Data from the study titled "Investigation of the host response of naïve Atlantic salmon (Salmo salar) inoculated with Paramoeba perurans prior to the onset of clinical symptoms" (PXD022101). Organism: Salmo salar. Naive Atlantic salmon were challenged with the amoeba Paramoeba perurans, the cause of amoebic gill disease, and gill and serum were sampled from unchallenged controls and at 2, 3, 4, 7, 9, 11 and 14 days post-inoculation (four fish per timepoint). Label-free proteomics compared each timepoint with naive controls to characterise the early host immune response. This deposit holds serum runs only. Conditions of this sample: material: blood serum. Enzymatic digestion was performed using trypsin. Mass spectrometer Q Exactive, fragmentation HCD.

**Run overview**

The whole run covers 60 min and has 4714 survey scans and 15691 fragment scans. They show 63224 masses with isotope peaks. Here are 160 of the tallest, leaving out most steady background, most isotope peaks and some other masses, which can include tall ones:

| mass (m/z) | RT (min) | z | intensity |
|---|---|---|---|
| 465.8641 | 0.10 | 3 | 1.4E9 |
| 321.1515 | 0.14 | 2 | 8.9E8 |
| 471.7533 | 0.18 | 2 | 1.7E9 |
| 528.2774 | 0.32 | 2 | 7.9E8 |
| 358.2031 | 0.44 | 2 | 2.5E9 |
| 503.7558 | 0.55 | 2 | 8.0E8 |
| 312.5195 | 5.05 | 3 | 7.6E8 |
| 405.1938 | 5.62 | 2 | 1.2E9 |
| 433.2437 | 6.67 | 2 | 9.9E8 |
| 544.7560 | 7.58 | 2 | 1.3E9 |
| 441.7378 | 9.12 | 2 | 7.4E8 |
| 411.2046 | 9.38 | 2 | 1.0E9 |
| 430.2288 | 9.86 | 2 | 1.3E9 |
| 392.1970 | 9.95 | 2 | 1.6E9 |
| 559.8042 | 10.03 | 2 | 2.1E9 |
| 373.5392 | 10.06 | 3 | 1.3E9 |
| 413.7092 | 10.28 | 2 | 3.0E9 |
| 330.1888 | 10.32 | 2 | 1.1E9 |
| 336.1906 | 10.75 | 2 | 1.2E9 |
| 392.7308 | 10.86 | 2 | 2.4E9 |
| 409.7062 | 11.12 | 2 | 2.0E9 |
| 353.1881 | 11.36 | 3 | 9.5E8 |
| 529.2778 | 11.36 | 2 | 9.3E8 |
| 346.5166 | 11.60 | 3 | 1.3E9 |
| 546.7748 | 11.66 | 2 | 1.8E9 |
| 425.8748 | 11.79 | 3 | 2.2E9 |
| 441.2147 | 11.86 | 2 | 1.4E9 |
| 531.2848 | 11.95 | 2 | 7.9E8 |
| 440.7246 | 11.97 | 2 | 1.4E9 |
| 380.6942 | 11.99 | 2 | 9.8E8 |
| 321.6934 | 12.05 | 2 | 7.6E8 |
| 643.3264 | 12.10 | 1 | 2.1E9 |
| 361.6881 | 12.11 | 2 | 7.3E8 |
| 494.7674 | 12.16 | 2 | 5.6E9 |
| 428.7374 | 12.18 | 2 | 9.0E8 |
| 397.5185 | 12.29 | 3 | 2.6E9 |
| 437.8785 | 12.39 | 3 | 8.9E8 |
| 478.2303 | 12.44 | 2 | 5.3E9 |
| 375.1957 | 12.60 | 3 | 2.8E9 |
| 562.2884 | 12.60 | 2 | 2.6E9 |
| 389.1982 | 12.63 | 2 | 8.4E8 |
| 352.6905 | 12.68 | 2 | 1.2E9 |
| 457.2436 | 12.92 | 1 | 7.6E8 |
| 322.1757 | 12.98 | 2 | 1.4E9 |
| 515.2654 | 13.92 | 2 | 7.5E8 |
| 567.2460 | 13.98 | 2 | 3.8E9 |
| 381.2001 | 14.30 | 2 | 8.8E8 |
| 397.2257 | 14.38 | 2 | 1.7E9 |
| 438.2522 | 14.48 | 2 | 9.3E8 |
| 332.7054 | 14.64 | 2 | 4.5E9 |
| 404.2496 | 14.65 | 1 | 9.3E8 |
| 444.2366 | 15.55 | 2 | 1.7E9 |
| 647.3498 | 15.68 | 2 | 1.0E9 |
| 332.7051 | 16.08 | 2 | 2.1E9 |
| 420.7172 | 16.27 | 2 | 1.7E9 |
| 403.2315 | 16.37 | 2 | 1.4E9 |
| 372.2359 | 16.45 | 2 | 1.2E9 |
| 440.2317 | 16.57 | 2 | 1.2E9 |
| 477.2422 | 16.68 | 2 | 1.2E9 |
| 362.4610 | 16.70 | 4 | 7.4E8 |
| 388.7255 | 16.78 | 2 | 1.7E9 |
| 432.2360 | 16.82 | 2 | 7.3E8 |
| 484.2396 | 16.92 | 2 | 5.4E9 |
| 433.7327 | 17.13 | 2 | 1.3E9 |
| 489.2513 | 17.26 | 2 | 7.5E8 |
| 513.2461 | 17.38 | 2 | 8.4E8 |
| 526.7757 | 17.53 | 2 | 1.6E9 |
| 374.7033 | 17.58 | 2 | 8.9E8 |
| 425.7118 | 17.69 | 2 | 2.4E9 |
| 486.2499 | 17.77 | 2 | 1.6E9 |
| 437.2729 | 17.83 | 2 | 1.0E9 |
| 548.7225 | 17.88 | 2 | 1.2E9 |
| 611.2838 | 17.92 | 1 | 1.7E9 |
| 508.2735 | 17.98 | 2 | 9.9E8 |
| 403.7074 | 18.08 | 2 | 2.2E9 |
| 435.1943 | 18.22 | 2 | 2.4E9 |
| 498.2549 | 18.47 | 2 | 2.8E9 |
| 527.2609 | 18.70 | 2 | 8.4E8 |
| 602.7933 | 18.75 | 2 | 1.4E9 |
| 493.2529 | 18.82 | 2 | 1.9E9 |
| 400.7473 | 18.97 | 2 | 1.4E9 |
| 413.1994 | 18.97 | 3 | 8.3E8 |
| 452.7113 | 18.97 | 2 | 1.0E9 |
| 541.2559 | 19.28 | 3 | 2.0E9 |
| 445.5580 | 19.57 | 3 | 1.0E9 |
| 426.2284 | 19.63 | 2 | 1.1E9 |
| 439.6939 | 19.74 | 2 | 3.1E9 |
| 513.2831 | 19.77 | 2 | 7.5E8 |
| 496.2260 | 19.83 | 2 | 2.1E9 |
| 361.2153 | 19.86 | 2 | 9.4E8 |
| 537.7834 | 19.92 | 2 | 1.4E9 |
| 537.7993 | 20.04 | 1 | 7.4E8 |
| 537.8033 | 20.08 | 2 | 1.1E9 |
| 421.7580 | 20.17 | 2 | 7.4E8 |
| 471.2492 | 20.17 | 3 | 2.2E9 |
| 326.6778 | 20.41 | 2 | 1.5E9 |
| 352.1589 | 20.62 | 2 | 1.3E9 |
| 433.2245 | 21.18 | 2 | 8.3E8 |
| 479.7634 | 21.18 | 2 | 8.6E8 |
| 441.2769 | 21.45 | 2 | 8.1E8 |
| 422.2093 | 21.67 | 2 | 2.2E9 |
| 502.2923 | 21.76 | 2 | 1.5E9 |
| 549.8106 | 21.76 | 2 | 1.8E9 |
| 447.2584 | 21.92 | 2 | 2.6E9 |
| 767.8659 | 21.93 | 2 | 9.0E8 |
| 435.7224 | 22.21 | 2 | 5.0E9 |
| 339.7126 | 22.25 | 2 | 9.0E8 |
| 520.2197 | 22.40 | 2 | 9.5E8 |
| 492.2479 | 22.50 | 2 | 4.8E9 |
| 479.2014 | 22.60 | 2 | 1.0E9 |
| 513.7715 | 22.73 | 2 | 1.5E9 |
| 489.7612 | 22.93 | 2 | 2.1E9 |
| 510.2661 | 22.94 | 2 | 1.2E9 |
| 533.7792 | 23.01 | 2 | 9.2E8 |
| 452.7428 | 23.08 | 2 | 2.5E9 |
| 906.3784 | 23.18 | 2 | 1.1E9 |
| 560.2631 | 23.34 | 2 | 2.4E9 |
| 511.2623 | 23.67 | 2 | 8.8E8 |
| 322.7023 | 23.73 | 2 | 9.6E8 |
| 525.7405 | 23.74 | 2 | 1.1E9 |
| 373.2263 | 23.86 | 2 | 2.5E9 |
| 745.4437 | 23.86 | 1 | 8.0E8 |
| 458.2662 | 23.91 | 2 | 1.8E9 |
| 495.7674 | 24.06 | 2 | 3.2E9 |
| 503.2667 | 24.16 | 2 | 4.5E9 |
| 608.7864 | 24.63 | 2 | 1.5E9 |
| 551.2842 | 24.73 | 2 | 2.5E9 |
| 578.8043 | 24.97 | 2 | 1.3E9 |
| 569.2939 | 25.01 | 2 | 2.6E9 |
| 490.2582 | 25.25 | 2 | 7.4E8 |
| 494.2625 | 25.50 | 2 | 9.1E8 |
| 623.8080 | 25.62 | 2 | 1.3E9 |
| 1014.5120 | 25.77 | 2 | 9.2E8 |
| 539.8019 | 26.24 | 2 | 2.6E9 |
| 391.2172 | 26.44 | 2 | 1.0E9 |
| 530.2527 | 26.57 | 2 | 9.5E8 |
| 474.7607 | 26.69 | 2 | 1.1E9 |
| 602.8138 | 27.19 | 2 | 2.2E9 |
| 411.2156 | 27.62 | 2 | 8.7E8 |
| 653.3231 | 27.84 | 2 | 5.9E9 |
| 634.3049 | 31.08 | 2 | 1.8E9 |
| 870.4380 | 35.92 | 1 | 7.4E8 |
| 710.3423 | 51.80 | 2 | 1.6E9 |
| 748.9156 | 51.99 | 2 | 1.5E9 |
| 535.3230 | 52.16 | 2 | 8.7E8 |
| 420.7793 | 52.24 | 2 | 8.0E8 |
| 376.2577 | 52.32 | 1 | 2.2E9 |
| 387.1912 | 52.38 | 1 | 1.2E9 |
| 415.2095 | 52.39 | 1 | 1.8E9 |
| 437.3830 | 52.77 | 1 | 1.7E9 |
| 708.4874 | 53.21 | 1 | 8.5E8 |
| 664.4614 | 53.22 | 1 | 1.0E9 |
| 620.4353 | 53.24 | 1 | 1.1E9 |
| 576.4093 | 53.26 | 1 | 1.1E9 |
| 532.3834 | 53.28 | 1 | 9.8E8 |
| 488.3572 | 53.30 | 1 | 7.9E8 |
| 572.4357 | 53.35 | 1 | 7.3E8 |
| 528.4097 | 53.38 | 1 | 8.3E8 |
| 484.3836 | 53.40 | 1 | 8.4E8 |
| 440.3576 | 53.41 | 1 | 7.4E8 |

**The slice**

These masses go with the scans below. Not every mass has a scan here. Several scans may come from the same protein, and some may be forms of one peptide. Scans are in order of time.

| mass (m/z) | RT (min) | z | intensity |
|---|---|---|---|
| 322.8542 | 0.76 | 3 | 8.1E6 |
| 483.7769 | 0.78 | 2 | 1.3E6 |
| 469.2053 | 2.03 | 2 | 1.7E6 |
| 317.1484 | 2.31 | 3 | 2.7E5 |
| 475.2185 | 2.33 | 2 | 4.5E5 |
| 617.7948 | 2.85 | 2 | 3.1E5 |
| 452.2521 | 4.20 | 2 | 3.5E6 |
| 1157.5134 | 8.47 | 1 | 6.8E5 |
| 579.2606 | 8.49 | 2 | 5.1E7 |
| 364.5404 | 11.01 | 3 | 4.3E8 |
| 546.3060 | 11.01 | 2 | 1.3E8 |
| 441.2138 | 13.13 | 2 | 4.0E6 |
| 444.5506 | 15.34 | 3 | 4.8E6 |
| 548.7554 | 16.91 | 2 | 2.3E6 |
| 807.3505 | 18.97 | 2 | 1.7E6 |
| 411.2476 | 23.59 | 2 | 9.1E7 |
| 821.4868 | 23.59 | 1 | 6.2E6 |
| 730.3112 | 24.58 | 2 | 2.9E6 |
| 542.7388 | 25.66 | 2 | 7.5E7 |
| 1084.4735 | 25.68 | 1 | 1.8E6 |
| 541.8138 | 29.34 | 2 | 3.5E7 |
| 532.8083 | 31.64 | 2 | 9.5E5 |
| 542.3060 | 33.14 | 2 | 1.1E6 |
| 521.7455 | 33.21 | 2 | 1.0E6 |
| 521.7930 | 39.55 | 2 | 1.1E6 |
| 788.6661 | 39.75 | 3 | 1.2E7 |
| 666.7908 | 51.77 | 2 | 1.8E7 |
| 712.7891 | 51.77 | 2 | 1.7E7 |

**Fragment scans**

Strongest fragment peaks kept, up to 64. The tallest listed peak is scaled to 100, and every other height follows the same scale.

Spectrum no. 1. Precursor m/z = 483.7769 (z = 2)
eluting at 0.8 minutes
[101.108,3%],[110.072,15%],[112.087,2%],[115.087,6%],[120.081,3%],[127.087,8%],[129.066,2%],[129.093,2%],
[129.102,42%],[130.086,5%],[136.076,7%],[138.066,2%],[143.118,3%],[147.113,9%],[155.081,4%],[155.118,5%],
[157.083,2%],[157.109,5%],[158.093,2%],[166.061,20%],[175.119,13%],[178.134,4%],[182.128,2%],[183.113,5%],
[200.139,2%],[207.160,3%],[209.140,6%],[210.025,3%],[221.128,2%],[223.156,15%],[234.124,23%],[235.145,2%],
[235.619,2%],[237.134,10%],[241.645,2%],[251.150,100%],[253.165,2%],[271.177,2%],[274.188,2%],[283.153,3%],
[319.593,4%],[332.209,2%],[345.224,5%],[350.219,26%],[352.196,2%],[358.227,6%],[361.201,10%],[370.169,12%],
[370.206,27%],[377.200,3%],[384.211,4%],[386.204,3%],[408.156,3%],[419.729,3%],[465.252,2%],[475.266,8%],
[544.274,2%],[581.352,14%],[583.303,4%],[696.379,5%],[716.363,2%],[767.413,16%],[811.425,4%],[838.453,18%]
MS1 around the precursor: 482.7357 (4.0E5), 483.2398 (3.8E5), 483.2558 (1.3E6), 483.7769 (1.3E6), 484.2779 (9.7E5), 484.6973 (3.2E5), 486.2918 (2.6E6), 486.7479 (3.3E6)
Sequences that fit:
1. KAADVHAVR 0.99
Source protein: Pyruvate kinase (pk, B5DGU1)
Explained peaks:
ion	m/z
y8	838.45
y7	767.41
imm H	110.07
y5	581.35
y1	175.12
precursor-NH3 2+	475.27
y6	696.38
y1-H2O	157.11
y3	345.22
b2-NH3	183.11
y7 2+	384.21
a1	101.11
b4	386.20
y8 2+	419.73
imm R-NH3	112.09
b2	200.14
y2	274.19
b2-H2O	182.13
y4-NH3	465.25
b3-H2O	253.17
y4 2+	241.65
y1-NH3	158.09
b3	271.18

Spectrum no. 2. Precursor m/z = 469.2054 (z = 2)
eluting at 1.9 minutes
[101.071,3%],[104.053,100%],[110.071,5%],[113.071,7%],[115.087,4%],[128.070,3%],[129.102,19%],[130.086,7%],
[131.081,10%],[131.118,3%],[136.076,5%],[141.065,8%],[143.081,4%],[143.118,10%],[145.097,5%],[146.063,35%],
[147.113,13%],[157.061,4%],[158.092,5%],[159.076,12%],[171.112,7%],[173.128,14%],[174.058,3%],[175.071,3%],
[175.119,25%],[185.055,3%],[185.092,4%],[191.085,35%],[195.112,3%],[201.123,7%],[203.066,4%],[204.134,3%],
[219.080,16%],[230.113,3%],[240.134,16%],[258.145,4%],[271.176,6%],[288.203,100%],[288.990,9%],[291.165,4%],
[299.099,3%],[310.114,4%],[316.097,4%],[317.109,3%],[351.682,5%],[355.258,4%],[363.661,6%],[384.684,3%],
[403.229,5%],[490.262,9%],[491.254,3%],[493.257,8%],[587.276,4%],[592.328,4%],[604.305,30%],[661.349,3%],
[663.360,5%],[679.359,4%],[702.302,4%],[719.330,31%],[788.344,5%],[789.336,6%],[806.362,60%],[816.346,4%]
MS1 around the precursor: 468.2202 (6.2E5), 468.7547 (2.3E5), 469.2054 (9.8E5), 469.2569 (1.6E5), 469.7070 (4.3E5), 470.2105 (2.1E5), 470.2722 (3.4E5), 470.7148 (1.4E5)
Sequences that fit:
1. MSDNSDLR 0.99
Source protein: Haptoglobin-like (LOC106598822, A0A1S3R0A6)
Explained peaks:
ion	m/z
imm M	104.05
y2	288.20
y7	806.36
a2	191.09
y6	719.33
y5	604.31
y1	175.12
b2	219.08
y4	490.26
y7-NH3	789.34
y2-NH3	271.18
y1-NH3	158.09
y3	403.23
y7-H2O	788.34
y6-NH3	702.30
y5-NH3	587.28
int SD	203.07
b3-H2O	316.10
int SD-H2O	185.06
int SDN	317.11
int SDN-H2O	299.10
int SD-CO	175.07

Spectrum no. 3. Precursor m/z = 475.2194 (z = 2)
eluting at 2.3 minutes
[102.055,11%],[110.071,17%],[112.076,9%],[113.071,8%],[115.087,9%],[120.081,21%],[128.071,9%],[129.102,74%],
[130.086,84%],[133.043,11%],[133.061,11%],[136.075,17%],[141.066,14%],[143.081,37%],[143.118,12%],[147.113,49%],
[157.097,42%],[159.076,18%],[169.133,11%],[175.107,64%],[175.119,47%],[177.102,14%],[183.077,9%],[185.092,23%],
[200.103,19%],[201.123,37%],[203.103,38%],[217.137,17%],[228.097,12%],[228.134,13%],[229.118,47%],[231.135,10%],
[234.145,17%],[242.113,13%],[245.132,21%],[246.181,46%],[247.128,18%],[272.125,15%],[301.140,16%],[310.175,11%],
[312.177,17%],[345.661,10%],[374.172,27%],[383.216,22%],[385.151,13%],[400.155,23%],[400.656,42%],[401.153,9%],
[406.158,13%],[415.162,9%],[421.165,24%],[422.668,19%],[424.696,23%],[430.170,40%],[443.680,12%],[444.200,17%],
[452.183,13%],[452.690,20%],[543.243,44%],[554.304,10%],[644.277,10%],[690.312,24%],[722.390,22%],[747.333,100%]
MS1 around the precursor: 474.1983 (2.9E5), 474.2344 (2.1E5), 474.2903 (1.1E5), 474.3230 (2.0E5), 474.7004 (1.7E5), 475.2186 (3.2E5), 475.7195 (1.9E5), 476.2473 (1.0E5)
Sequences that fit:
1. TTGFC(cam)AHR 0.99
Source protein: Collagen alpha-1(XI) chain isoform X1 (LOC106568813, A0A1S3LVE9)
Explained peaks:
ion	m/z
y6	747.33
a2	175.11
y1	175.12
y4	543.24
b2	203.10
y6 2+	374.17
y5	690.31
y7 2+	424.70
b2-H2O	185.09
y3	383.22
imm F	120.08
imm H	110.07
y2	312.18
y4 2+	272.13
b3-H2O	242.11
imm C(cam)	133.04
y5 2+	345.66

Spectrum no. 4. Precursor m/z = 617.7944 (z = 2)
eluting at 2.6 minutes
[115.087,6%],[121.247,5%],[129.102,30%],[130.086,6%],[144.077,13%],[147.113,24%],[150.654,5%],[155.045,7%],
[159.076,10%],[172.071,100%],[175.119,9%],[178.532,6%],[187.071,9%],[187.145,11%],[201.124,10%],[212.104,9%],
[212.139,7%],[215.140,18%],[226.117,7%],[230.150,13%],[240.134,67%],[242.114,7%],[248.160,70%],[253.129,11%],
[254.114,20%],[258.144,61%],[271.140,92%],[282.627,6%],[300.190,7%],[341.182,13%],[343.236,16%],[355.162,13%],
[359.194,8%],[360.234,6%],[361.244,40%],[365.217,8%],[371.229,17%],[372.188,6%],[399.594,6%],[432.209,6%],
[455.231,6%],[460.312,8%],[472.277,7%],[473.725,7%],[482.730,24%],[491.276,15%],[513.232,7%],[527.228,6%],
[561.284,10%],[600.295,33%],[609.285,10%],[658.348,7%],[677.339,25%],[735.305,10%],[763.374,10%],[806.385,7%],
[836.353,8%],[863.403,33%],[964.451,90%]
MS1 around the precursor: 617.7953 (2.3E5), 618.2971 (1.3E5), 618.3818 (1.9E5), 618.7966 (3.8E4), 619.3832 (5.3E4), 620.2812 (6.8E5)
Sequences that fit:
1. NGVTGEGEMGRK 0.99
Source protein: Integrin beta (ITB1, C0HBK5)
Explained peaks:
ion	m/z
b2	172.07
b3	271.14
y9	964.45
int GVT-H2O	240.13
int GVT	258.14
y8	863.40
y1-H2O	129.10
y6	677.34
y9 2+	482.73
y1	147.11
b3-NH3	254.11
y4	491.28
a2	144.08
b4-NH3	355.16
b3-H2O	253.13
int VT	201.12
int TG	159.08
precursor-NH3 2+	609.29
int GE	187.07
b2-NH3	155.05
y9-H2O 2+	473.73
y7	806.39
y1-NH3	130.09
y3	360.23
b4	372.19
y8 2+	432.21

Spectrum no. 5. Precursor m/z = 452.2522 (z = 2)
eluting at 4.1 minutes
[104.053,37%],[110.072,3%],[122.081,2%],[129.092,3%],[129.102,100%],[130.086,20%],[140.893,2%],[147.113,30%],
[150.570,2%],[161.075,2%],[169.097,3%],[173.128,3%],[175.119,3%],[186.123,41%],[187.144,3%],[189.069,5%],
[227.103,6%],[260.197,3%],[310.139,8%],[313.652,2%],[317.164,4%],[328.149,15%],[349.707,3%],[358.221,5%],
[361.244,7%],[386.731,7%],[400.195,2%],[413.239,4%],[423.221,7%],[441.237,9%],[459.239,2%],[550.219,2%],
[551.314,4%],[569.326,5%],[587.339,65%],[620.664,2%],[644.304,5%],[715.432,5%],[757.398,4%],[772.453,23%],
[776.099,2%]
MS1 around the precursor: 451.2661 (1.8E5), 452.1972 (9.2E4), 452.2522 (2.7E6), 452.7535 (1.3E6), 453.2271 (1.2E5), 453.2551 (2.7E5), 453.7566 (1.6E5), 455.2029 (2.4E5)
Sequences that fit:
1. MGKPETIK 0.99
Source protein: Integrin beta (ITB1, C0HBK5)
Explained peaks:
ion	m/z
y1-H2O	129.10
y5	587.34
int GK	186.12
imm M	104.05
y1	147.11
y7	772.45
y1-NH3	130.09
int PET	328.15
int PETI	441.24
int PET-H2O	310.14
y3	361.24
y7 2+	386.73
int PE	227.10
y6 2+	358.22
y5-H2O	569.33
y6	715.43
b6	644.30
b2	189.07
b3	317.16
y2	260.20
y6-NH3 2+	349.71
a2	161.08
b6-H2O 2+	313.65

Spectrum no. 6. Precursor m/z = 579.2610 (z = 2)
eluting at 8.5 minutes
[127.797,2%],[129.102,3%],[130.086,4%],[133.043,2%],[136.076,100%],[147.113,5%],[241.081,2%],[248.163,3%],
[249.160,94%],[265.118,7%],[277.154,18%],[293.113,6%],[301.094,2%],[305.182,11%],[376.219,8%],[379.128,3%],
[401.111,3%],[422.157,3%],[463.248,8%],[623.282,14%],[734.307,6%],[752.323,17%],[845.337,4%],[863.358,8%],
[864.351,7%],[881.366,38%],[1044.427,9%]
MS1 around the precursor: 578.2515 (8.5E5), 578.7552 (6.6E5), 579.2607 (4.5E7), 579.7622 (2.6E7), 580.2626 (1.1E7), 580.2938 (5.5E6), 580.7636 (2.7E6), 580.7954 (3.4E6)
Sequences that fit:
1. LYEEC(cam)SAGTK 0.99
Source protein: Uncharacterized protein si:ch1073-126c3.2 (si:ch1073-126c3.2, A0A1S3SDM0)
Explained peaks:
ion	m/z
imm Y	136.08
a2	249.16
y8	881.37
b2	277.15
y7	752.32
y6	623.28
y3	305.18
y9	1044.43
y5	463.25
y8-H2O	863.36
y4	376.22
int YE-CO	265.12
int YE	293.11
y7-H2O	734.31
y1	147.11
y1-NH3	130.09
y1-H2O	129.10
y2	248.16
int YEE	422.16
imm C(cam)	133.04

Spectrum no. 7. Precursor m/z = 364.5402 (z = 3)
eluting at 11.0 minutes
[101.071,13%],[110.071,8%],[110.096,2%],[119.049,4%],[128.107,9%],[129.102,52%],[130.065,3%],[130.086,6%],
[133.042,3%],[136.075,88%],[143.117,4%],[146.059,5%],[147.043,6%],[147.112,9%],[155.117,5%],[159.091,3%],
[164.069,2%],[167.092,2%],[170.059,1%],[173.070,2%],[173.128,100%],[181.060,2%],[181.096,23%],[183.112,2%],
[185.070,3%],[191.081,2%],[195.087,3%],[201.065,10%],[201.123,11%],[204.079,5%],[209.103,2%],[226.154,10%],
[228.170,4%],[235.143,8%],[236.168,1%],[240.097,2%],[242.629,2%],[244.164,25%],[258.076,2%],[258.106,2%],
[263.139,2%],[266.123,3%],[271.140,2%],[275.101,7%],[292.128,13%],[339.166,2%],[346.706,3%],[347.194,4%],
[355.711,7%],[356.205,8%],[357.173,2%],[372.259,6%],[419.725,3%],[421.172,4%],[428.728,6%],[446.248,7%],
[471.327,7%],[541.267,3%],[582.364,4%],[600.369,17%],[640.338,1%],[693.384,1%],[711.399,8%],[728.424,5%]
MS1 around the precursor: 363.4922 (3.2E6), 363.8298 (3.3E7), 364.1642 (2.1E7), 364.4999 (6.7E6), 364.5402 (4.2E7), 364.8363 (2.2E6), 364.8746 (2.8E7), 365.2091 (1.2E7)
Sequences that fit:
1. TVYQEVKPK 0.99
Source protein: Uncharacterized protein si:ch1073-126c3.2 (si:ch1073-126c3.2, A0A1S3SDM0)
Explained peaks:
ion	m/z
a2	173.13
imm Y	136.08
y1-H2O	129.10
y2	244.16
y5	600.37
int YQ	292.13
imm Q	101.07
b2	201.12
y2-H2O	226.15
y1	147.11
int VY-CO	235.14
y6-NH3 2+	356.21
y6-NH3	711.40
y6-H2O 2+	355.71
y7 2+	446.25
y4	471.33
y3	372.26
y1-NH3	130.09
y6	728.42
y5-H2O	582.36
int VK	228.17
int YQE	421.17
int QE	258.11
int QEV	357.17
int QEV-H2O	339.17
int VY	263.14
int QE-H2O	240.10
b2-H2O	183.11
y4 2+	236.17

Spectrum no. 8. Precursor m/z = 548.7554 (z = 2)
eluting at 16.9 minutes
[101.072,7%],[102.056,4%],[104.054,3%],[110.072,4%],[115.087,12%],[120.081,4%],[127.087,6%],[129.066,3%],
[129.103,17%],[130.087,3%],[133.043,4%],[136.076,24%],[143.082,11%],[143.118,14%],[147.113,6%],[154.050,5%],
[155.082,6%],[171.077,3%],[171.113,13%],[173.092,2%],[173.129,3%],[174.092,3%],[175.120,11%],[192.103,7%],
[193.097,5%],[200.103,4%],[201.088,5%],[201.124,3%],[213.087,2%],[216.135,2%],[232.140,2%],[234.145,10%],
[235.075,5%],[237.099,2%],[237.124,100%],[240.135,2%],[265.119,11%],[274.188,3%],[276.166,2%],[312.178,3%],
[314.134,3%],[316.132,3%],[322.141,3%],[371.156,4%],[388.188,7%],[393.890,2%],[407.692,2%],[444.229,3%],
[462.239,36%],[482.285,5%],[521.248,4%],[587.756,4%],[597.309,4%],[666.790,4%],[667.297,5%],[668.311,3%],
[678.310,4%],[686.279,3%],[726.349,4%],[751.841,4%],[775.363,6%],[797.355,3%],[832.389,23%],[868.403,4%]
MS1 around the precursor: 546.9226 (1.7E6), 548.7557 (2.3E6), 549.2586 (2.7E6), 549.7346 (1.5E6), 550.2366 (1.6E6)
Sequences that fit:
1. TYGPTDPMSK 0.90
Source protein: Plexin domain-containing protein 2 isoform X1 (LOC106578707, A0A1S3NDV5)
Explained peaks:
ion	m/z
a2	237.12
y4	462.24
imm Y	136.08
y8	832.39
y1-H2O	129.10
b2	265.12
y2	234.15
y7 2+	388.19
int GP-CO	127.09
int GP	155.08
y1	147.11
y7	775.36
y6	678.31
int GPTD	371.16
y1-NH3	130.09
b3	322.14
imm M	104.05
int PTD	314.13
y4-H2O	444.23
int PMS	316.13
y8-H2O 2+	407.69
int DP	213.09
y2-H2O	216.14

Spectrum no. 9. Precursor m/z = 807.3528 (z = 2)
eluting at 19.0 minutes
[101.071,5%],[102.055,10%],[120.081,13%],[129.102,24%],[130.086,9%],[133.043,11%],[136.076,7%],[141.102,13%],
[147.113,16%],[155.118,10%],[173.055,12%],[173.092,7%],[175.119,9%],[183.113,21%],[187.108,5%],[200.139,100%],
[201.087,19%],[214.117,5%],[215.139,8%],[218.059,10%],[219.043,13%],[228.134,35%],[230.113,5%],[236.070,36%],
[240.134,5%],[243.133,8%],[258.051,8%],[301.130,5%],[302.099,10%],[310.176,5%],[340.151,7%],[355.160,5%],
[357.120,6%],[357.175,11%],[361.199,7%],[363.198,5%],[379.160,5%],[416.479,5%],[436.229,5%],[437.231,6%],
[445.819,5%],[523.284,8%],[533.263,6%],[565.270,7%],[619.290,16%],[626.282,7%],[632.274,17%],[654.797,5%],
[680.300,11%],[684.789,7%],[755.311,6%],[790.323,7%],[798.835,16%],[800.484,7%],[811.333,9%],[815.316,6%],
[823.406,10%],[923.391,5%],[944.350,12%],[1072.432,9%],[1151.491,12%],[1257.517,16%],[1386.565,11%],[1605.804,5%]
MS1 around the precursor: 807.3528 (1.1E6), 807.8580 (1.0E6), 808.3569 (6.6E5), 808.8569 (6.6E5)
Sequences that fit: no reliable match

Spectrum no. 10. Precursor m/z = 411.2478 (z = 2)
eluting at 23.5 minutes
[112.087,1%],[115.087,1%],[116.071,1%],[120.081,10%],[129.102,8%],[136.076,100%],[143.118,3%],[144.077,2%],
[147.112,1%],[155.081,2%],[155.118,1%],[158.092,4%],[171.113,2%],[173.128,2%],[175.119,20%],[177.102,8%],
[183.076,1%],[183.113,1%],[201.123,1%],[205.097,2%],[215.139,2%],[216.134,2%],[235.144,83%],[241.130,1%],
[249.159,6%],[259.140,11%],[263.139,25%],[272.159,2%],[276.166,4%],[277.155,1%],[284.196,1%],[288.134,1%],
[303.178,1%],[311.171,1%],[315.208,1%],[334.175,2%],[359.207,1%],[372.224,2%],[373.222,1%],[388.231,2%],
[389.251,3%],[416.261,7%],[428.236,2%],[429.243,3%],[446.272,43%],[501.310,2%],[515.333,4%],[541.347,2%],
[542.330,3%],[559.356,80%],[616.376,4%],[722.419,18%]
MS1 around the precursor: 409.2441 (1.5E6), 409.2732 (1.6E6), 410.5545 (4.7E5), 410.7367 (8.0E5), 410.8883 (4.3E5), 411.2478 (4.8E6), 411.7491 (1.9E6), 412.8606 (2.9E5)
Sequences that fit:
1. VYLGITR 0.99
Source protein: Haptoglobin-like (LOC106598822, A0A1S3R0A6)
Explained peaks:
ion	m/z
imm Y	136.08
a2	235.14
y5	559.36
y4	446.27
b2	263.14
y1	175.12
y6	722.42
y2-NH3	259.14
int YL-CO	249.16
y2	276.17
y1-NH3	158.09
y5-NH3	542.33
y3	389.25
y4-NH3	429.24
int LG-CO	143.12
int LG	171.11
int YLG	334.18
y5-H2O	541.35
int GIT	272.16
int IT	215.14
y3-NH3	372.22
int YL	277.16
imm R-NH3	112.09
int LGI	284.20

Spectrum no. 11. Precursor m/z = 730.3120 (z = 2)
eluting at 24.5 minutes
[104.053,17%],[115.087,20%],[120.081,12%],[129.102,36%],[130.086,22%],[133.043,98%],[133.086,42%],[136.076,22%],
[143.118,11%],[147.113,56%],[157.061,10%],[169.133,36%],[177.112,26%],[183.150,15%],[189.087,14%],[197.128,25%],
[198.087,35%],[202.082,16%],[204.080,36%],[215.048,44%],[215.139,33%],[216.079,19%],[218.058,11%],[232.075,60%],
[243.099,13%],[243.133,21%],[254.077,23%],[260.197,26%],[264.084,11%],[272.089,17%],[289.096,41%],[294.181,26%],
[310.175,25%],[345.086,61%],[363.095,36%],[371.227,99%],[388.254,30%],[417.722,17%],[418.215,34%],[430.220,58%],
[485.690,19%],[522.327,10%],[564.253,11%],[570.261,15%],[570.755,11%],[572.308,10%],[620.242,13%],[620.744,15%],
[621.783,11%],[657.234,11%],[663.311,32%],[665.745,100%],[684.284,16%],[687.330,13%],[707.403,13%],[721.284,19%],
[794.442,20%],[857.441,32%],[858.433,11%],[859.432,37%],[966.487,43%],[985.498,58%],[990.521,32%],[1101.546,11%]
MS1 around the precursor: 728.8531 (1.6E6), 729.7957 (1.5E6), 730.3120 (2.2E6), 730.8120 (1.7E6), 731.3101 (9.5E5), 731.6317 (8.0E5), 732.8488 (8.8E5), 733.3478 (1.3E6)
Sequences that fit:
1. DSC(cam)MGDSGGAYVLK 0.99
Source protein: trypsin (LOC106605721, A0ABM3EUG9)
Explained peaks:
ion	m/z
imm C(cam)	133.04
b3-H2O	345.09
y1	147.11
y10	966.49
b3	363.10
y1-H2O	129.10
y2	260.20
y1-NH3	130.09
imm Y	136.08
y8	794.44
imm M	104.05
y7	707.40
y4	522.33

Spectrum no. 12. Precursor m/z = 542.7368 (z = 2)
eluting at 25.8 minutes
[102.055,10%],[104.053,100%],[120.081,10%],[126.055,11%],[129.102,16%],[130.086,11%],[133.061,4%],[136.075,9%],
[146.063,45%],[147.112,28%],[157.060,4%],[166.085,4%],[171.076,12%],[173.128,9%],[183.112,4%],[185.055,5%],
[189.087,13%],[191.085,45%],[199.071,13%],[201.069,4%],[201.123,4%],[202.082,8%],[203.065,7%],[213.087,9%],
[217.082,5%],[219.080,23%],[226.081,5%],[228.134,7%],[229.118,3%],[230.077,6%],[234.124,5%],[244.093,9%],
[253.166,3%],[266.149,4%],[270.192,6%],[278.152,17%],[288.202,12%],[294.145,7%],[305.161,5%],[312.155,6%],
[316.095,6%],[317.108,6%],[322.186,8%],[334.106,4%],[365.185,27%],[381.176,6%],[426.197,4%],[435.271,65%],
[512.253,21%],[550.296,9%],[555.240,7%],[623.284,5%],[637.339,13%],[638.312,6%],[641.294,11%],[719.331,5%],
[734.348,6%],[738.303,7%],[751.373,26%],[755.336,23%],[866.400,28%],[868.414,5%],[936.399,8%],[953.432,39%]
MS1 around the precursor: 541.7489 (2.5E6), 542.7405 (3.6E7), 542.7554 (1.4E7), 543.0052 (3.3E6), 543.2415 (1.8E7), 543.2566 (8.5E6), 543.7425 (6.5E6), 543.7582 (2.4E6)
Relative to scan 2, the neutral mass is about 147.06 Da heavier. Shared peaks include scan 2's b2. Shifted by that mass: scan 2's y1 to 322.19 (y2 here), y2 to 435.27 (y3 here), y3 to 550.30 (y4 here), y5 to 751.37 (y6 here), y6 to 866.40 (y7 here).
Sequences that fit:
1. MSDNSDLRF 0.99
Source protein: Haptoglobin-like (LOC106598822, A0A1S3R0A6)
Explained peaks:
ion	m/z
imm M	104.05
y3	435.27
a2	191.09
y8	953.43
y7	866.40
y6	751.37
b2	219.08
imm F	120.08
y4	550.30
y8-NH3	936.40
y2	322.19
int NS	202.08
int SD	203.07
b3-H2O	316.10
int SDN	317.11
int DN	230.08
int LR	270.19
y6-NH3	734.35
y2-NH3	305.16
int SD-H2O	185.06
b2-H2O	201.07
b3	334.11
int DL-CO	201.12
y1	166.09
int DL	229.12

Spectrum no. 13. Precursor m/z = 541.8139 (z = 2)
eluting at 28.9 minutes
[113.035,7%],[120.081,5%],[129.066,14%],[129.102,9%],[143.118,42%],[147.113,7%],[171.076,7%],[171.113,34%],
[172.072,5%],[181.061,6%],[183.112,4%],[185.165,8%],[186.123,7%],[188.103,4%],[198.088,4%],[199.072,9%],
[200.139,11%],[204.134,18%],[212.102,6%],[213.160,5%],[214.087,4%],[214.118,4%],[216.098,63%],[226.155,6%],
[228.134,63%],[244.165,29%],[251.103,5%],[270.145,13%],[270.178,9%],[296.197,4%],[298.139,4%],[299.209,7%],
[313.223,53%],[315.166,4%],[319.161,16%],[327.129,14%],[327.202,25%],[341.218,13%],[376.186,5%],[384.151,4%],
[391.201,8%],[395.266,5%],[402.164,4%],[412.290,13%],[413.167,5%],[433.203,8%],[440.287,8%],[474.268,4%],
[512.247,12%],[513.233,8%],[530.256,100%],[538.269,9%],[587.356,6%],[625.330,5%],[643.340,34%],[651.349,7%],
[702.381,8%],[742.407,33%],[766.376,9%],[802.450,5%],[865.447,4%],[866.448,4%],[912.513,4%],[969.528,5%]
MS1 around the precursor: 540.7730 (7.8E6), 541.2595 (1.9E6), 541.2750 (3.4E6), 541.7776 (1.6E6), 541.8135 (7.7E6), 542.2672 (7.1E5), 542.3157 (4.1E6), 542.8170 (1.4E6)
Sequences that fit:
1. LGGIVLPNDGK 0.99
Source protein: Integrin beta (ITB1, C0HBK5)
Explained peaks:
ion	m/z
y5	530.26
b3	228.13
a4	313.22
a2	143.12
y6	643.34
b2	171.11
y7	742.41
int GGIV	327.20
y2	204.13
y3	319.16
int PND	327.13
b4	341.22
a5	412.29
y5-H2O	512.25
a3	200.14
y1-H2O	129.10
y5-NH3	513.23
b5	440.29
y4	433.20
int IV-CO	185.17
y2-H2O	186.12
y1	147.11
int PN	212.10
int IV	213.16
y6-H2O	625.33
y10	969.53
int PNDG	384.15
y9	912.51
Probable second peptide in the scan: TNVDIFM(ox)PK (2+), giving b2 216.10, y2 244.17, b3 315.17, y3 391.20, y4 538.27, y5 651.35, y6 766.38, y7 865.45

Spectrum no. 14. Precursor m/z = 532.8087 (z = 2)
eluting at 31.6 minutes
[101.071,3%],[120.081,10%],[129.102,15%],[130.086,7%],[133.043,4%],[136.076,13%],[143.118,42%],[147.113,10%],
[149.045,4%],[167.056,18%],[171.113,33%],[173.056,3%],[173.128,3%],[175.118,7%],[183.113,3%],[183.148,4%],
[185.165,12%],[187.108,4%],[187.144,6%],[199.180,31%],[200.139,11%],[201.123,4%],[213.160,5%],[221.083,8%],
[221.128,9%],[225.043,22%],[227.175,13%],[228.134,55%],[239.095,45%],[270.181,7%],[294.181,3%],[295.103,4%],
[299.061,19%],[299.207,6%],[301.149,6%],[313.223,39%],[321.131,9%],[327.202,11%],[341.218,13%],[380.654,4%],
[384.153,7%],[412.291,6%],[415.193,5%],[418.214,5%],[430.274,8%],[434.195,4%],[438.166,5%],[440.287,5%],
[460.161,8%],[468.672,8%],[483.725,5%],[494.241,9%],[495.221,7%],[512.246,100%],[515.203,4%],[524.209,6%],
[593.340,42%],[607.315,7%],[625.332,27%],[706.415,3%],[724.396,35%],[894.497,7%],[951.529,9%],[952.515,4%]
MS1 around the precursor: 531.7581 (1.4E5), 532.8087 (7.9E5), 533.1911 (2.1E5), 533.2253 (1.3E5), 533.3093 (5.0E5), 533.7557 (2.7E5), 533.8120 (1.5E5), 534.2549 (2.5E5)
Compared with scan 13, this peptide measures about 18.01 Da lighter. Shared peaks include that scan's b2, b3, b4, b5 and y1. Shifted by that mass: that scan's y3 to 301.15, y4 to 415.19, y5 to 512.25, y6 to 625.33, y7 to 724.40.
Sequences that fit:
1. LGGIVLPND(-h2o)GK 0.90
Source protein: Integrin beta (ITB1, C0HBK5)
Explained peaks:
ion	m/z
y5	512.25
b3	228.13
a2	143.12
a4	313.22
y7	724.40
b2	171.11
y6	625.33
y1-H2O	129.10
b4	341.22
int IV-CO	185.17
a3	200.14
int GGIV	327.20
y1	147.11
y10	951.53
int GIV	270.18
y1-NH3	130.09
y9	894.50
y6-H2O	607.32
y5-NH3	495.22
a5	412.29
y3	301.15
int IV	213.16
b5	440.29
y4	415.19
y2-NH3	187.11

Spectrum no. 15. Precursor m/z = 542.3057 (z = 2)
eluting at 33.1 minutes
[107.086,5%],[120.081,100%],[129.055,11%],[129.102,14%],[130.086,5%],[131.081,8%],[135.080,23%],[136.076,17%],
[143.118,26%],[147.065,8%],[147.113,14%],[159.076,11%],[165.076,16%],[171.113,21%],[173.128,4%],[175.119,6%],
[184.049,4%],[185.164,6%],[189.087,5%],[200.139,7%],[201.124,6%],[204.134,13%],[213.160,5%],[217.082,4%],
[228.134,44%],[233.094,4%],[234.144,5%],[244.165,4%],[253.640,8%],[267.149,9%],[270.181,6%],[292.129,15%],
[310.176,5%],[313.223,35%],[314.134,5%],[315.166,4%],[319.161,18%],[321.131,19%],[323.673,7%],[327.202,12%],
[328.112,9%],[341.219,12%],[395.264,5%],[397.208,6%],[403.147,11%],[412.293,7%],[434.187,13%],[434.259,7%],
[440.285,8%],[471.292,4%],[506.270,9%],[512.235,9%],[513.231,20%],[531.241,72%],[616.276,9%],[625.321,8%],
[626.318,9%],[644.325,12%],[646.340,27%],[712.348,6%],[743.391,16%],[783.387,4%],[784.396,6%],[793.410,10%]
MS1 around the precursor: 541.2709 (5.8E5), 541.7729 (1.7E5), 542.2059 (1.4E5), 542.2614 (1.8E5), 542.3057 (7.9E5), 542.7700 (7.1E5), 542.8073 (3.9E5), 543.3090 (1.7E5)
Against scan 13, this peptide measures about 0.98 Da heavier. Recurring here: scan 13's b2, b3, b4, b5, y1, y2 and y3. Moved by the same mass: that scan's y4 to 434.19, y5 to 531.24, y6 to 644.33, y7 to 743.39.
Sequences that fit:
1. LGGIVLPN(deam)DGK 0.99
Source protein: Integrin beta (ITB1, C0HBK5)
Explained peaks:
ion	m/z
y5	531.24
b3	228.13
a4	313.22
a2	143.12
b2	171.11
y5-H2O	513.23
y3	319.16
y7	743.39
y1-H2O	129.10
y1	147.11
y4	434.19
y2	204.13
b4	341.22
int GGIV	327.20
y6	644.33
int PN(deam)D	328.11
y6-H2O	626.32
b5	440.29
a3	200.14
a5	412.29
int GIV	270.18
y1-NH3	130.09

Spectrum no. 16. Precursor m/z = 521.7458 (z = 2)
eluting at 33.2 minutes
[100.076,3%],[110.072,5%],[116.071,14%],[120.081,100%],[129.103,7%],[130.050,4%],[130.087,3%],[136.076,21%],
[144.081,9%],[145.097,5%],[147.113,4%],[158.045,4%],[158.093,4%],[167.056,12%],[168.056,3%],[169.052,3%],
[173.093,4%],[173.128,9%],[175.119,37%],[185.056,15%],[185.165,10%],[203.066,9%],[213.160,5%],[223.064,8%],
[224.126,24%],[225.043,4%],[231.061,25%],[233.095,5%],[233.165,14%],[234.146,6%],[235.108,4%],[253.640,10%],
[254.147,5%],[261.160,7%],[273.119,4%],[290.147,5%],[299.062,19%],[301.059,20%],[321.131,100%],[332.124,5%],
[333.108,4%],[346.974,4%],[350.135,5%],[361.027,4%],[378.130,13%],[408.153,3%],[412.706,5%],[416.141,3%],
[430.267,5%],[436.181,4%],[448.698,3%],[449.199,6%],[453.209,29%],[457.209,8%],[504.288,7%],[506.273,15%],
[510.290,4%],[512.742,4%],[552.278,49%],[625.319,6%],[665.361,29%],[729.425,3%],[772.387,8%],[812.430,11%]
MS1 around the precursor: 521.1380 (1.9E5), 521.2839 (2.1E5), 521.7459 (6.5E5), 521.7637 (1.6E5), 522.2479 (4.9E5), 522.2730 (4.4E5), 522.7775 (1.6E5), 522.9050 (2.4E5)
Sequences that fit:
1. DDFLVYDR 0.99
Source protein: Selenoprotein Pb (selenop2, A0A1S3LYL7)
Explained peaks:
ion	m/z
imm F	120.08
y4	552.28
y1	175.12
y5	665.36
y3	453.21
b2	231.06
imm Y	136.08
int FL-CO	233.17
b3	378.13
y6	812.43
int LV-CO	185.17
a2	203.07
int FL	261.16
a3	350.14
int LV	213.16
y2	290.15
y3-NH3	436.18
y1-NH3	158.09
precursor-H2O 2+	512.74
y2-NH3	273.12

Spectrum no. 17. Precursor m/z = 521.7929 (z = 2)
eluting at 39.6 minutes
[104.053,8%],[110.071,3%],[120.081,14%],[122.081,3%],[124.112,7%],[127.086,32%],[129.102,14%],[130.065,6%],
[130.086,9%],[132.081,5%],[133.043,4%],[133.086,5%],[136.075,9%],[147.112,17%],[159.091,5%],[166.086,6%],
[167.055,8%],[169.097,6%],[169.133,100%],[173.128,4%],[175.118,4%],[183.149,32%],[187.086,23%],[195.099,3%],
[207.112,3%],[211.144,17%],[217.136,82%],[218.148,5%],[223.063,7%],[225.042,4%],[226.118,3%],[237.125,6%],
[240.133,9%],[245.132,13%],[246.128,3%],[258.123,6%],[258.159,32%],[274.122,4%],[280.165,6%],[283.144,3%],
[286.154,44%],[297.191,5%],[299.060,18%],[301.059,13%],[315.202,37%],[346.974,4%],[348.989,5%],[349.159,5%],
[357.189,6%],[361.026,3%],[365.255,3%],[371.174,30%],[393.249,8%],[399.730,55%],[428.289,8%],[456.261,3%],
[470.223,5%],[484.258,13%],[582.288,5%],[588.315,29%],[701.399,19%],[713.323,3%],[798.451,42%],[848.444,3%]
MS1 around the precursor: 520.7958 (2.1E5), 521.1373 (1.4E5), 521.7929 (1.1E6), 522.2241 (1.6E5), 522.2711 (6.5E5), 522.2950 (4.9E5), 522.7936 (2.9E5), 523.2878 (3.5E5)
Sequences that fit:
1. IMPLC(cam)LPAK 0.99
Source protein: trypsin (LOC106605721, A0ABM3EUG9)
Explained peaks:
ion	m/z
a2	217.14
y7 2+	399.73
y7	798.45
y3	315.20
int PL-CO	183.15
int PLC(cam)	371.17
y5	588.32
y6	701.40
y1	147.11
int PL	211.14
y1-H2O	129.10
int PLC(cam)L	484.26
b2	245.13
y1-NH3	130.09
imm M	104.05
y4	428.29
int PA	169.10
y3-H2O	297.19
y2	218.15
imm C(cam)	133.04
int LC(cam)	274.12
int LC(cam)-CO	246.13

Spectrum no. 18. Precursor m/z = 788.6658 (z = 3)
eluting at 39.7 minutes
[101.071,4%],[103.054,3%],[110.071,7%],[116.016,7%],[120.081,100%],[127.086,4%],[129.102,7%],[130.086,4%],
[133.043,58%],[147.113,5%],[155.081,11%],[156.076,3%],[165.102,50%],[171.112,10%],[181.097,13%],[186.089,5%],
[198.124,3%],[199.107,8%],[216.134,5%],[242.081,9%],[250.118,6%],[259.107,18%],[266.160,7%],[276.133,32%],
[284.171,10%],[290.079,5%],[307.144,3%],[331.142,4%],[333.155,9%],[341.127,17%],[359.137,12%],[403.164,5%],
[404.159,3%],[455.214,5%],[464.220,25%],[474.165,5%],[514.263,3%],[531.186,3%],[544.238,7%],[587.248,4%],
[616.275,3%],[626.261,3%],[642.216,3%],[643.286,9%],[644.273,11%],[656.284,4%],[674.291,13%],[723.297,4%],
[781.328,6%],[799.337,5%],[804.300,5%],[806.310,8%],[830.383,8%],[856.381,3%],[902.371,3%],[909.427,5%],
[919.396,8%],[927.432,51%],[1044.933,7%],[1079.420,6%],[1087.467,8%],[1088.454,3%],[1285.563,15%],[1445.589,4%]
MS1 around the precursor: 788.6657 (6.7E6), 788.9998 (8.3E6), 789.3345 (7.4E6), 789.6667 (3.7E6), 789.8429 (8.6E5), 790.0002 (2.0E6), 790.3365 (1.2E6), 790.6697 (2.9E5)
Sequences that fit:
1. FQGPSC(cam)EIC(cam)PTC(cam)PGVC(cam)TEHK 0.99
Source protein: Integrin beta (ITB1, C0HBK5)
Explained peaks:
ion	m/z
imm F	120.08
imm C(cam)	133.04
y8	927.43
b2	276.13
y8 2+	464.22
b2-NH3	259.11
int C(cam)PT-H2O	341.13
y11	1285.56
y5	674.29
int PT-H2O	181.10
int C(cam)PT	359.14
int GP	155.08
int PGVC(cam)TE	644.27
int PT-CO	171.11
y2	284.17
b3	333.16
y11 2+	643.29
int PT	199.11
b7	806.31
b8	919.40
y7	830.38
y9	1087.47
y9 2+	544.24
y18 2+	1044.93
imm H	110.07
y1-H2O	129.10
y2-H2O	266.16
b9	1079.42
y1	147.11
y8-H2O 2+	455.21
y8-H2O	909.43
int C(cam)EI	403.16
int C(cam)E	290.08
int PSC(cam)E	474.17
int GP-CO	127.09
imm Q	101.07
y12 2+	723.30
y12	1445.59
y1-NH3	130.09
int PSC(cam)EI	587.25
y5-H2O	656.28
y4	514.26
b8-NH3	902.37

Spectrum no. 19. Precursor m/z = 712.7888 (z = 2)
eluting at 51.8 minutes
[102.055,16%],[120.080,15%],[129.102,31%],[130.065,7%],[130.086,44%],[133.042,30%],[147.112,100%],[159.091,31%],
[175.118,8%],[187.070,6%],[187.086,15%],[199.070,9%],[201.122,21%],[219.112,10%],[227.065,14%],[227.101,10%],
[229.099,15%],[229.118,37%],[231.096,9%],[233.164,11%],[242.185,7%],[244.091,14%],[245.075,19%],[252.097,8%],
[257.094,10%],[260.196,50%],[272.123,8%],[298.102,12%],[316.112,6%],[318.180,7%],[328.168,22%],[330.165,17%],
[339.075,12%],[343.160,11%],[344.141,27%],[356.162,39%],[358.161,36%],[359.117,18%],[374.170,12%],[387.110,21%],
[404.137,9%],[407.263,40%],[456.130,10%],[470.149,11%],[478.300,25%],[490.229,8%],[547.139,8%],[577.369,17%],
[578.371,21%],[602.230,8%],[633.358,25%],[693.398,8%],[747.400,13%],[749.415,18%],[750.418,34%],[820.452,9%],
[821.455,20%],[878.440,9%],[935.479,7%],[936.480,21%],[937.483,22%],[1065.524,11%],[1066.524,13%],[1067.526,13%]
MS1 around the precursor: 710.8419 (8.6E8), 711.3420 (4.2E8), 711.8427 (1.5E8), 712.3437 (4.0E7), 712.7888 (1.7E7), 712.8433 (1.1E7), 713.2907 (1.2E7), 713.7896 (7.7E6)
Sequences that fit:
1. C(pyrocam)GWC(cam)MNPEFLK 0.40
Source protein: Integrin beta (ITB1, C0HBK5), if the peptide is right
Explained peaks:
ion	m/z
y1	147.11
y2	260.20
y1-NH3	130.09
y3	407.26
imm W	159.09
y1-H2O	129.10
imm C(cam)	133.04
y5	633.36
b3	387.11
a3	359.12
imm E	102.06
imm F	120.08
y6	747.40
int PEF	374.17
int GWC(cam)	404.14
y7	878.44
b4	547.14
y2-H2O	242.19

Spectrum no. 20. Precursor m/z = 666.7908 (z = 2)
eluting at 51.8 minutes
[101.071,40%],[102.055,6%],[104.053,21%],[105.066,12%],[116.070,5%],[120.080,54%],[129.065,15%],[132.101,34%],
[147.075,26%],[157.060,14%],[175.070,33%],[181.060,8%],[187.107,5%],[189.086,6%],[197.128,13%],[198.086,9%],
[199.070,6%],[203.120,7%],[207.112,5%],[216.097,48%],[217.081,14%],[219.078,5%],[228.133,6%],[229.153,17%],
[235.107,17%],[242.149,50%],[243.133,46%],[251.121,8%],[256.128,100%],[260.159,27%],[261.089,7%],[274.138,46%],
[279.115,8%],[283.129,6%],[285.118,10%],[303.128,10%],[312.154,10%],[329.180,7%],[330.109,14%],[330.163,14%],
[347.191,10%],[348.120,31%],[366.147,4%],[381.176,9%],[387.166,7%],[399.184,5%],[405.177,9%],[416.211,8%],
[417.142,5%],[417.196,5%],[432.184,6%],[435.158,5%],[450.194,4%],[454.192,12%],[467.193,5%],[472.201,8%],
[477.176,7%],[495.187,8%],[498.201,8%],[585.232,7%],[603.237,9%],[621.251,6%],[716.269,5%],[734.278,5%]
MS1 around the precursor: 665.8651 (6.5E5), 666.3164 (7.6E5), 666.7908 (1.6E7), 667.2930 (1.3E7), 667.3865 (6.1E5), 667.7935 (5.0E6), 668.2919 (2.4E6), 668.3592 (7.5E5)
Sequences that fit:
1. SSVMSEMFSSQL 0.99
Source protein: a variant or close relative of Haptoglobin-like (LOC106598822, A0A1S3R0A6)
Explained peaks:
ion	m/z
b3-H2O	256.13
imm F	120.08
y2-H2O	242.15
int SQ	216.10
y2-NH3	243.13
b3	274.14
imm Q	101.07
y1	132.10
b2	175.07
int MSE	348.12
y2	260.16
a2	147.08
imm M	104.05
int FS	235.11
y3-NH3	330.16
int MSE-H2O	330.11
int SE	217.08
b2-H2O	157.06
int SSQ	303.13
int SSQ-H2O	285.12
y3	347.19
b6-H2O	603.24
b4	405.18
int SQ-H2O	198.09
int MF	279.12
int SEMF	495.19
y4-H2O	416.21
int MF-CO	251.12
y3-H2O	329.18
int EM	261.09
b4-H2O	387.17
b6	621.25
int SE-H2O	199.07
int SE-CO	189.09
imm E	102.06
int FS-CO	207.11
b7-H2O	734.28
int SV	187.11
int MS	219.08
y4-NH3	417.20
int MFS	366.15
int FSSQ	450.19

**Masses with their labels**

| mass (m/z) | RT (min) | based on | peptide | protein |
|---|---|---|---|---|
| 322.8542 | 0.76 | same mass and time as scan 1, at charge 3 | KAADVHAVR | Pyruvate kinase (B5DGU1) |
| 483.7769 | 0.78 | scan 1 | KAADVHAVR | Pyruvate kinase (B5DGU1) |
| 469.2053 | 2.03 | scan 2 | MSDNSDLR | Haptoglobin-like (A0A1S3R0A6) |
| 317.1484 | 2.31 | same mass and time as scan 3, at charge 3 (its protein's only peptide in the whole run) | TTGFC(cam)AHR | Collagen alpha-1(XI) chain isoform X1 (A0A1S3LVE9) (rests on one peptide) |
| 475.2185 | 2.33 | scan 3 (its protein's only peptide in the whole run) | TTGFC(cam)AHR | Collagen alpha-1(XI) chain isoform X1 (A0A1S3LVE9) (rests on one peptide) |
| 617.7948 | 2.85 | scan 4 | NGVTGEGEMGRK | ITB1 |
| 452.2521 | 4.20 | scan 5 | MGKPETIK | ITB1 |
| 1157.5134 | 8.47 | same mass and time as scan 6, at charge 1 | LYEEC(cam)SAGTK | Uncharacterized protein si:ch1073-126c3.2 (A0A1S3SDM0) |
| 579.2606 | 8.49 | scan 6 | LYEEC(cam)SAGTK | Uncharacterized protein si:ch1073-126c3.2 (A0A1S3SDM0) |
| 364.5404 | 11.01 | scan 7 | TVYQEVKPK | Uncharacterized protein si:ch1073-126c3.2 (A0A1S3SDM0) |
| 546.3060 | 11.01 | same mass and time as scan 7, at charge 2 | TVYQEVKPK | Uncharacterized protein si:ch1073-126c3.2 (A0A1S3SDM0) |
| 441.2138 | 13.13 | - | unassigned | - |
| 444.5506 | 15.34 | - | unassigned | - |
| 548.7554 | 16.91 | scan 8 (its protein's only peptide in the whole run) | TYGPTDPMSK | Plexin domain-containing protein 2 isoform X1 (A0A1S3NDV5) (rests on one peptide) |
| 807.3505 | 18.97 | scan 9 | unassigned | - |
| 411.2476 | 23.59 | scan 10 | VYLGITR | Haptoglobin-like (A0A1S3R0A6) |
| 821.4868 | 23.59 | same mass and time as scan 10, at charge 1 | VYLGITR | Haptoglobin-like (A0A1S3R0A6) |
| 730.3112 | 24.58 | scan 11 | DSC(cam)MGDSGGAYVLK | trypsin (A0ABM3EUG9) |
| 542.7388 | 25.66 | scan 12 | MSDNSDLRF | Haptoglobin-like (A0A1S3R0A6) |
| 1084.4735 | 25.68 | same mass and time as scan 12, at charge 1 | MSDNSDLRF | Haptoglobin-like (A0A1S3R0A6) |
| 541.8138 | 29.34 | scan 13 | LGGIVLPNDGK | ITB1 |
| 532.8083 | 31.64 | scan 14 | LGGIVLPND(-h2o)GK | ITB1 |
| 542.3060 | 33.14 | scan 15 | LGGIVLPN(deam)DGK | ITB1 |
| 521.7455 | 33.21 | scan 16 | DDFLVYDR | selenop2 |
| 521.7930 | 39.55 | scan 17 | IMPLC(cam)LPAK | trypsin (A0ABM3EUG9) |
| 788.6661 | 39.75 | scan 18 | FQGPSC(cam)EIC(cam)PTC(cam)PGVC(cam)TEHK | ITB1 |
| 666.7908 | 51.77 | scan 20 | SSVMSEMFSSQL | a variant or close relative of Haptoglobin-like (A0A1S3R0A6) |
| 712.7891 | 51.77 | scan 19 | C(pyrocam)GWC(cam)MNPEFLK (only a guess) | ITB1, if the peptide is right |

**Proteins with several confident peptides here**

- Scans 2, 10, 12 and 20: 4 peptides of Haptoglobin-like (LOC106598822, A0A1S3R0A6) or of its close relatives.
- Scans 4, 5, 13, 14, 15 and 18: 4 peptides of Integrin beta (ITB1, C0HBK5). These scans cover residues 290-300, 403-414, 438-445 and 626-645 of its 767 residues. Scan 19 may belong here too.
- Scans 6 and 7: 2 peptides of Uncharacterized protein si:ch1073-126c3.2 (si:ch1073-126c3.2, A0A1S3SDM0). These scans cover residues 88-96 and 138-147 of its 220 residues.
- Scans 11 and 17: 2 peptides of trypsin (LOC106605721, A0ABM3EUG9). These scans cover residues 214-222 and 292-305 of its 614 residues.